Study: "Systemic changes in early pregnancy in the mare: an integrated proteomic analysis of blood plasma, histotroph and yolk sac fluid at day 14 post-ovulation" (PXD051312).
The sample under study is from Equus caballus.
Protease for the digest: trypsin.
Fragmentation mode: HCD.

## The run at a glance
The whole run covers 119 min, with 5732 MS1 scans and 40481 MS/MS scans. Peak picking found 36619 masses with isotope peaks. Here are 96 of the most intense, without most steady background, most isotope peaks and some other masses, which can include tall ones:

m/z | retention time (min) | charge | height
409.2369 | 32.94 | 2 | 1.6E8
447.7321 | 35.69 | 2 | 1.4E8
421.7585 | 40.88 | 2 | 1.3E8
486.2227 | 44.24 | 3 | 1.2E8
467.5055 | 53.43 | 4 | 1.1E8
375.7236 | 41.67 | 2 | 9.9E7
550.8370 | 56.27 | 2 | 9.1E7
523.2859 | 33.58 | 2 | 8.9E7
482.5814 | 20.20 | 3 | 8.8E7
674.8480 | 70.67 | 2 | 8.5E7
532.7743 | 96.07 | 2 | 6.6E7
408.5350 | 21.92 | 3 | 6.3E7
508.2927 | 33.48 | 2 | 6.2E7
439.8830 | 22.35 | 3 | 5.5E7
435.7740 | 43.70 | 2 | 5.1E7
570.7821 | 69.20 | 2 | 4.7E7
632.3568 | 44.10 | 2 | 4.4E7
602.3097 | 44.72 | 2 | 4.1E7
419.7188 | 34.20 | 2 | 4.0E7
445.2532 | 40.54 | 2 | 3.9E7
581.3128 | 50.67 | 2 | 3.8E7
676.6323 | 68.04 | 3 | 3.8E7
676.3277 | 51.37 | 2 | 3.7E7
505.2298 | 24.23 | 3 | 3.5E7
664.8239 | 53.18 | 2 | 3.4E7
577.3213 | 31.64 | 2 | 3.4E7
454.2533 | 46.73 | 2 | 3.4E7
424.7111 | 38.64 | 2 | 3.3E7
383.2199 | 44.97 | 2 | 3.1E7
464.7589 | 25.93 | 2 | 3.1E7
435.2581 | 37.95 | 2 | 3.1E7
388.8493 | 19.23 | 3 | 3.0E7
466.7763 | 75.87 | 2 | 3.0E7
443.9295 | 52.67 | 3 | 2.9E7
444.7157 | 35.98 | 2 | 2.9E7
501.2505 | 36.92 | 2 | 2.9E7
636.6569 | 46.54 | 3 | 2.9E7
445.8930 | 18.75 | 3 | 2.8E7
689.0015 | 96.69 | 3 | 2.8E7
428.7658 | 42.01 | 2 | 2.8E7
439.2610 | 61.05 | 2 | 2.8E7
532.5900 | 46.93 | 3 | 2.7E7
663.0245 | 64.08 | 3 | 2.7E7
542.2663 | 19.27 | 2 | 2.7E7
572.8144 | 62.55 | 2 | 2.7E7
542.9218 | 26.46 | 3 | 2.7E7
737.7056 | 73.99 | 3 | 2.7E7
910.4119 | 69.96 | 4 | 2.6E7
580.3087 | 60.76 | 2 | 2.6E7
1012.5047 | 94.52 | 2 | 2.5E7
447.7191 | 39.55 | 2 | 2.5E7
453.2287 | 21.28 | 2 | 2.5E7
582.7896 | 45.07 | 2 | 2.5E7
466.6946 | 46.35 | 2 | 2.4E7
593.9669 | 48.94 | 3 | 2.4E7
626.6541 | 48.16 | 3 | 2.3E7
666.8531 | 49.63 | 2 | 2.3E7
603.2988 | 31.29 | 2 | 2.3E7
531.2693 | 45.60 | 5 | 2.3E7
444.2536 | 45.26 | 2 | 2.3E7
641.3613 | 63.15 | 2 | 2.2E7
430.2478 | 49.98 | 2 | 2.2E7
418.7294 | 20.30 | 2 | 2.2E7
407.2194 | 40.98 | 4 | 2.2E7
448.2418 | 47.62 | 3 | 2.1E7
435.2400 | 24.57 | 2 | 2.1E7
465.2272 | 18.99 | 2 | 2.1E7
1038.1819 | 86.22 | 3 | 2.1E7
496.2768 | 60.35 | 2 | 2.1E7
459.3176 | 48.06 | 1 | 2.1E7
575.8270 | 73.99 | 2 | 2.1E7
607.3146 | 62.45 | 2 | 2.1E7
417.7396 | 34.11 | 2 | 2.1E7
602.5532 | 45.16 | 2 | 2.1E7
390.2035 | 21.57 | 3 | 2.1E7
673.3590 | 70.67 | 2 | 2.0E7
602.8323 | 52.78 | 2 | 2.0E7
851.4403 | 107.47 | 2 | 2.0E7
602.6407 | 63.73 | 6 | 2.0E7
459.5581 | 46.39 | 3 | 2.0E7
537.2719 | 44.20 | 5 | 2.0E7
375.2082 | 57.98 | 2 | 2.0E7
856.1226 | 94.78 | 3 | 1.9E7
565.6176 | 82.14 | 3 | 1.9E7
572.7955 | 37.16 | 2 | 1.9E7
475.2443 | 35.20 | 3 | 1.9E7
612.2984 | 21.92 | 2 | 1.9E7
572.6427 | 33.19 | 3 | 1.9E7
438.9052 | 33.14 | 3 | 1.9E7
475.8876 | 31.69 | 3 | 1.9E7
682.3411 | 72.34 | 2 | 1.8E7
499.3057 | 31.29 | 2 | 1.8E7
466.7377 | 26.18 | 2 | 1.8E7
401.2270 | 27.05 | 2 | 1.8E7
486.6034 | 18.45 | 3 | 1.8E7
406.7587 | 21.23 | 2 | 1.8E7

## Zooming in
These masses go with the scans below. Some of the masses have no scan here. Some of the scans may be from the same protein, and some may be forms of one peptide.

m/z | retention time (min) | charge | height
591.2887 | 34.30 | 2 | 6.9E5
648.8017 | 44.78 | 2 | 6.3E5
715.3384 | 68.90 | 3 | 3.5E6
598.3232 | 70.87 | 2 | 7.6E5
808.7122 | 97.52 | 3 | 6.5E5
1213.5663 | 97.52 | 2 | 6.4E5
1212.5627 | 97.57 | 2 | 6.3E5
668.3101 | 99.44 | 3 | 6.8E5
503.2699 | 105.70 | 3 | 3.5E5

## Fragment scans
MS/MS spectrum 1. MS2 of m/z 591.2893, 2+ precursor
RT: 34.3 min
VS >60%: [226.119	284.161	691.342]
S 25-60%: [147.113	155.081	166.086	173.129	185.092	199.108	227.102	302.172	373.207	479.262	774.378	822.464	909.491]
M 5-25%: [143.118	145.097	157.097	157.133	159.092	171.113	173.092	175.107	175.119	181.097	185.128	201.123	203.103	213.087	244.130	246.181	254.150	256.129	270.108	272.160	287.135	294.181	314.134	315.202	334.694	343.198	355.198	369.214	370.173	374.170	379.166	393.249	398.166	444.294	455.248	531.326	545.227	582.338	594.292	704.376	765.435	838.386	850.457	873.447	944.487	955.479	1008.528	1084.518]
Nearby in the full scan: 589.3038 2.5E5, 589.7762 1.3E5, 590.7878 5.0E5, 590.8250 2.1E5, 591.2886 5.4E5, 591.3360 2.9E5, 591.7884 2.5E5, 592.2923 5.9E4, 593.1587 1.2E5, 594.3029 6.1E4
Candidates, best first: {"ATAVM[Oxidation]PDGQFK picked at isotope +1": "highly likely, 90%"}
Source protein: Peroxiredoxin-1 (PRDX1, F6S6J4)
Assignments: 147.11 y1; 294.18 y2; 479.26 y4; 594.29 y5; 691.34 y6; 173.09 b2; 244.13 b3; 343.20 b4; 774.38 y7-CH4SO; 873.45 y8-CH4SO; 944.49 y9-CH4SO; 155.08 b2-H2O; 226.12 b3-H2O; 145.10 a2; 315.20 a4; 254.15 internal TAV-H2O; 270.11 internal PDG; 272.16 internal TAV; 398.17 internal PDGQ

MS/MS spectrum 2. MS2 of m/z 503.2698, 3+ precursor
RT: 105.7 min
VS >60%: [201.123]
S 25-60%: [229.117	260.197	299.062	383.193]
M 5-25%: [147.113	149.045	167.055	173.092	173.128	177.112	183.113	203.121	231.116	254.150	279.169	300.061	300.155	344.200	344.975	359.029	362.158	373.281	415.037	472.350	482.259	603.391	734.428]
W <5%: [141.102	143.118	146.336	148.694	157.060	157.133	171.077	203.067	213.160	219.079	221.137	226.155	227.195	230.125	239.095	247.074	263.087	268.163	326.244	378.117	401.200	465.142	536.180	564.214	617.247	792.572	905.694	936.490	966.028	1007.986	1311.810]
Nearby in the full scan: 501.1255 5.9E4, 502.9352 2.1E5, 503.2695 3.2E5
Candidates, best first: {"DLATVASDMMVLLK picked at isotope +1": "almost certain, 99%"}
Source protein: Carboxypeptidase (SCPEP1, A0A3Q2H6B6)
Assignments: 147.11 y1; 260.20 y2; 373.28 y3; 472.35 y4; 603.39 y5; 734.43 y6; 936.49 y8; 229.12 b2; 300.16 b3; 401.20 b4; 383.19 b4-H2O; 482.26 b5-H2O; 201.12 a2; 173.09 internal AT; 203.07 internal SD; 203.12 internal MV-CO; 213.16 internal VL; 219.08 internal DM-CO; 231.12 internal MV; 247.07 internal DM; 263.09 internal MM; 326.24 internal VLL; 344.20 internal MVL; 362.16 internal MMV; 378.12 internal DMM

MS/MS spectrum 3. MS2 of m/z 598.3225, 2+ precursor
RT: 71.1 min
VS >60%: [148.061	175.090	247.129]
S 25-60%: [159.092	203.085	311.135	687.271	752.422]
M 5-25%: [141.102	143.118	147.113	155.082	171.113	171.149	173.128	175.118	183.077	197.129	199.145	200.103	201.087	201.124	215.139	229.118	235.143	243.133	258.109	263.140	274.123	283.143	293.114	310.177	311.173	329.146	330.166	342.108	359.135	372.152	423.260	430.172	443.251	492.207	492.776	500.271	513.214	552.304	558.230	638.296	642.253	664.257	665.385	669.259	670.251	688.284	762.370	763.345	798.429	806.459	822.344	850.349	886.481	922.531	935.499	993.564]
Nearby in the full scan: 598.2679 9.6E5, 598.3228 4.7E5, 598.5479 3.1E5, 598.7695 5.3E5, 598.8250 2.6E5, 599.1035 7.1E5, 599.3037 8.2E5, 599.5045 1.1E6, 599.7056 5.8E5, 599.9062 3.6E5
Candidates, best first: {"MAAGISLELYK": "almost certain, 99%"}
Source protein: Carboxypeptidase (SCPEP1, A0A3Q2H6B6)
Assignments: 147.11 y1; 310.18 y2; 423.26 y3; 552.30 y4; 665.39 y5; 752.42 y6; 922.53 y8; 993.56 y9; 203.09 b2; 274.12 b3; 175.09 a2; 200.10 internal AAG; 330.17 internal SLE; 443.25 internal ISLE

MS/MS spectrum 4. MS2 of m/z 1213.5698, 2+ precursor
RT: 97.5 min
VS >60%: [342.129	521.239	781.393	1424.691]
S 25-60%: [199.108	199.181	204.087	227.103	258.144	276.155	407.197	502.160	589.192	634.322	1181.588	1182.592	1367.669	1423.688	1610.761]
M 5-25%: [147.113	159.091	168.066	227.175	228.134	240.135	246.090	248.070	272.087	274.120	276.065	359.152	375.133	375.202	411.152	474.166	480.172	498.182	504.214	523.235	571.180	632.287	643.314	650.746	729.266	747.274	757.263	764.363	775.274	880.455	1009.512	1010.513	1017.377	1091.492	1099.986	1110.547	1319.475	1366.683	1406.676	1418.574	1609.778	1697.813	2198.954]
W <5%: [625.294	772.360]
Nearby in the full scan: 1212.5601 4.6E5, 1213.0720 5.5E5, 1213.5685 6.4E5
Candidates, best first: {"IIPEDC[Carbamidomethyl]SWGGQATEVFLNMEK picked at isotope +2": "almost certain, 98%"}
Source protein: Carboxypeptidase (SCPEP1, A0A3Q2H6B6)
Assignments: 147.11 y1; 276.16 y2; 407.20 y3; 521.24 y4; 634.32 y5; 781.39 y6; 880.46 y7; 1009.51 y8; 1110.55 y9; 1181.59 y10; 1366.68 y12; 1423.69 y13; 1609.78 y14; 227.18 b2; 258.14 y2-H2O; 504.21 y4-NH3; 764.36 y6-NH3; 1406.68 y13-NH3; 199.18 a2; 199.11 internal PE-CO; 227.10 internal PE; 228.13 internal LN; 246.09 internal NM; 248.07 internal C[Carbamidomethyl]S; 274.12 internal SW; 276.07 internal DC[Carbamidomethyl]; 342.13 internal PED; 375.13 internal NME; 375.20 internal FLN; 502.16 internal PEDC[Carbamidomethyl]; 589.19 internal PEDC[Carbamidomethyl]S; 775.27 internal PEDC[Carbamidomethyl]SW; 159.09 imm(W); 1010.51 y8+i; 1182.59 y10+i; 1424.69 y13+i

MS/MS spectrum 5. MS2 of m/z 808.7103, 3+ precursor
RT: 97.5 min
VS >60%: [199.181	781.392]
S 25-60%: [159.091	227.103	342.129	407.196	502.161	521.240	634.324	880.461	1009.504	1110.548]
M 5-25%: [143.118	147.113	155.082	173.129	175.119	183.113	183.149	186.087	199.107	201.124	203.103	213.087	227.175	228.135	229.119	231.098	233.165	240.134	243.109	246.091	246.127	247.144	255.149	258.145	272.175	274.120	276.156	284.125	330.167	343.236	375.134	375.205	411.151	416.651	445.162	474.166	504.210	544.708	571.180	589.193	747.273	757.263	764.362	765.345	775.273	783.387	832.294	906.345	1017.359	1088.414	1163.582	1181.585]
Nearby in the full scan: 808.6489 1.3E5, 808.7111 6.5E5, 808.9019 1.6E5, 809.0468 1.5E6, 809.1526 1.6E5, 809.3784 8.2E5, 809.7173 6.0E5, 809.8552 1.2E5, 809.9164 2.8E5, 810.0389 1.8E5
Candidates, best first: {"IIPEDC[Carbamidomethyl]SWGGQATEVFLNMEK": "almost certain, 99%"}
Source protein: Carboxypeptidase (SCPEP1, A0A3Q2H6B6)
Assignments: 147.11 y1; 276.16 y2; 407.20 y3; 521.24 y4; 634.32 y5; 781.39 y6; 880.46 y7; 1009.50 y8; 1110.55 y9; 1181.59 y10; 227.18 b2; 258.15 y2-H2O; 504.21 y4-NH3; 764.36 y6-NH3; 1163.58 y10-H2O; 199.18 a2; 186.09 internal GQ; 199.11 internal PE-CO; 201.12 internal EV-CO; 203.10 internal TE-CO; 213.09 internal TE-H2O; 227.10 internal PE; 228.14 internal LN; 229.12 internal EV; 231.10 internal TE; 243.11 internal GGQ; 246.09 internal NM; 247.14 internal VF; 274.12 internal SW; 330.17 internal TEV; 342.13 internal PED; 375.13 internal NME; 375.21 internal FLN; 502.16 internal PEDC[Carbamidomethyl]; 589.19 internal PEDC[Carbamidomethyl]S; 775.27 internal PEDC[Carbamidomethyl]SW; 159.09 imm(W)

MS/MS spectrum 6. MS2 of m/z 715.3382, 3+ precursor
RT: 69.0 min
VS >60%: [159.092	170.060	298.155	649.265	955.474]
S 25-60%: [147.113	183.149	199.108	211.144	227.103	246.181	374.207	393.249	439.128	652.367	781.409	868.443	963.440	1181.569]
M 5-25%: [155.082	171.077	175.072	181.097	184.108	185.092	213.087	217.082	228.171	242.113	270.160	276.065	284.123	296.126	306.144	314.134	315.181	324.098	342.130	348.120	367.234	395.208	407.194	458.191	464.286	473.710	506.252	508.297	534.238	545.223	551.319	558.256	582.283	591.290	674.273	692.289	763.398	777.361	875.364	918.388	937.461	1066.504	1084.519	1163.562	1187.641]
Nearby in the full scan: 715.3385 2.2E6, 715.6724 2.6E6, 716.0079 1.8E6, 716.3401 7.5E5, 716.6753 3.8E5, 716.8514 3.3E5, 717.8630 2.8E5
Candidates, best first: {"WKPLYC[Carbamidomethyl]DPESSETSAFVK": "almost certain, 99%"}
Source protein: Carboxypeptidase (SCPEP1, A0A3Q2H6B6)
Assignments: 147.11 y1; 246.18 y2; 393.25 y3; 464.29 y4; 551.32 y5; 652.37 y6; 781.41 y7; 868.44 y8; 955.47 y9; 1084.52 y10; 1181.57 y11; 591.29 y11(2+); 315.18 b2; 963.44 b7; 228.17 y2-H2O; 763.40 y7-H2O; 937.46 y9-H2O; 1066.50 y10-H2O; 1163.56 y11-H2O; 582.28 y11-H2O(2+); 298.16 b2-NH3; 395.21 b3-NH3; 508.30 b4-NH3; 473.71 b7-NH3(2+); 175.07 internal SS; 183.15 internal PL-CO; 185.09 internal DP-CO; 199.11 internal PE-CO; 211.14 internal PL; 213.09 internal DP; 217.08 internal ES; 227.10 internal PE; 276.07 internal C[Carbamidomethyl]D; 296.13 internal PES-H2O; 306.14 internal SAF; 314.13 internal PES; 342.13 internal DPE; 374.21 internal PLY; 407.19 internal TSAF; 439.13 internal YC[Carbamidomethyl]D; 534.24 internal PLYC[Carbamidomethyl]; 649.27 internal PLYC[Carbamidomethyl]D; 159.09 imm(W)

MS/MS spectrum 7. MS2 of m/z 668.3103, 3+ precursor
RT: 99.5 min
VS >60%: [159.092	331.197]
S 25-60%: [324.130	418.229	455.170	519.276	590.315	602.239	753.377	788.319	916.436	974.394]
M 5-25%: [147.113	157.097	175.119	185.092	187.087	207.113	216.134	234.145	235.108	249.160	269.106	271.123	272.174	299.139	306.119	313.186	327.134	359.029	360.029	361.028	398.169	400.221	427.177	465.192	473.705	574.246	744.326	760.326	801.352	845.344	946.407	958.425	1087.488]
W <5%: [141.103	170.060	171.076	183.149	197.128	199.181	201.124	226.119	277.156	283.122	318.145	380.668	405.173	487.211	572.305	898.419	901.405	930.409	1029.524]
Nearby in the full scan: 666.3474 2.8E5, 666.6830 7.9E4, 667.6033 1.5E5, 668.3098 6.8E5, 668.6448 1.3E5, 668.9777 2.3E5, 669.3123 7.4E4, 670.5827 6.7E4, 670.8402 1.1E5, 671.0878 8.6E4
Candidates, best first: {"DAHMFWWLYYATSPSK": "almost certain, 99%"}
Source protein: Carboxypeptidase (SCPEP1, A0A3Q2H6B6)
Assignments: 147.11 y1; 234.15 y2; 331.20 y3; 418.23 y4; 519.28 y5; 590.32 y6; 753.38 y7; 916.44 y8; 1029.52 y9; 324.13 b3; 455.17 b4; 602.24 b5; 788.32 b6; 974.39 b7; 1087.49 b8; 216.13 y2-H2O; 313.19 y3-H2O; 157.10 y3-H2O(2+); 400.22 y4-H2O; 572.31 y6-H2O; 306.12 b3-H2O; 427.18 a4; 574.25 a5; 760.33 a6; 946.41 a7; 185.09 internal SP; 207.11 internal YA-CO; 235.11 internal YA; 249.16 internal LY-CO; 269.11 internal HM; 277.16 internal LY; 299.14 internal YY-CO; 327.13 internal YY; 398.17 internal YYA; 465.19 internal MFW; 487.21 internal AHMF; 159.09 imm(W)

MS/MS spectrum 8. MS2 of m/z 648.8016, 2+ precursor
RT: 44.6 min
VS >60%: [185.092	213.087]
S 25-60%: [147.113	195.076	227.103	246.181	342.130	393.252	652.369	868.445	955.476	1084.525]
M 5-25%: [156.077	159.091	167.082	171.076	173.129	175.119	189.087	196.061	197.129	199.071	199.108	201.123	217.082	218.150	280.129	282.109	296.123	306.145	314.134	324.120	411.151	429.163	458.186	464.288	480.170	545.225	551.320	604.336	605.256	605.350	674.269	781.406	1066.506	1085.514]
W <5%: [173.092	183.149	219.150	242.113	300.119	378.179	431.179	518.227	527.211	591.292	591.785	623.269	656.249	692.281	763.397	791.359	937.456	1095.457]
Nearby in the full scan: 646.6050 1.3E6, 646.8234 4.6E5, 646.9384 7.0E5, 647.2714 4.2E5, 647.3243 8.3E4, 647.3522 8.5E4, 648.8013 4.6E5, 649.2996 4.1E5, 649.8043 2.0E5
Against scan 6, this peptide measures about 847.40 Da lighter. Shared peaks include that scan's y4, y5, y6, y7, y8, y9, y10 and y11(2+).
Candidates, best first: {"DPESSETSAFVK": "almost certain, 99%"}
Source protein: Carboxypeptidase (SCPEP1, A0A3Q2H6B6)
Assignments: 147.11 y1; 246.18 y2; 393.25 y3; 464.29 y4; 551.32 y5; 652.37 y6; 781.41 y7; 868.45 y8; 955.48 y9; 1084.53 y10; 591.29 y11(2+); 213.09 b2; 342.13 b3; 429.16 b4; 763.40 y7-H2O; 937.46 y9-H2O; 1066.51 y10-H2O; 195.08 b2-H2O; 324.12 b3-H2O; 411.15 b4-H2O; 185.09 a2; 314.13 a3; 171.08 internal TS-H2O; 189.09 internal TS; 199.07 internal ES-H2O; 199.11 internal PE-CO; 217.08 internal ES; 227.10 internal PE; 306.15 internal SAF

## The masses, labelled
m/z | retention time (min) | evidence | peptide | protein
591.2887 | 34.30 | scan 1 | ATAVM[Oxidation]PDGQFK picked at isotope +1 | PRDX1
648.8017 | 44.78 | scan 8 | DPESSETSAFVK | SCPEP1
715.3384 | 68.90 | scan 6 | WKPLYC[Carbamidomethyl]DPESSETSAFVK | SCPEP1
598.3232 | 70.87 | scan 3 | MAAGISLELYK | SCPEP1
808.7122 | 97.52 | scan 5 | IIPEDC[Carbamidomethyl]SWGGQATEVFLNMEK | SCPEP1
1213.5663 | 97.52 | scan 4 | IIPEDC[Carbamidomethyl]SWGGQATEVFLNMEK picked at isotope +2 | SCPEP1
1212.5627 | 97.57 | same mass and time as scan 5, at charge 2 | IIPEDC[Carbamidomethyl]SWGGQATEVFLNMEK | SCPEP1
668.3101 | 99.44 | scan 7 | DAHMFWWLYYATSPSK | SCPEP1
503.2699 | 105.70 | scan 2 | DLATVASDMMVLLK picked at isotope +1 | SCPEP1

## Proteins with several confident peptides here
- Scans 2, 3, 4, 5, 6, 7 and 8: 6 peptides of Carboxypeptidase (SCPEP1, A0A3Q2H6B6). These scans cover residues 51-66, 137-150, 175-185, 326-346 and 402-419 of its 455 residues.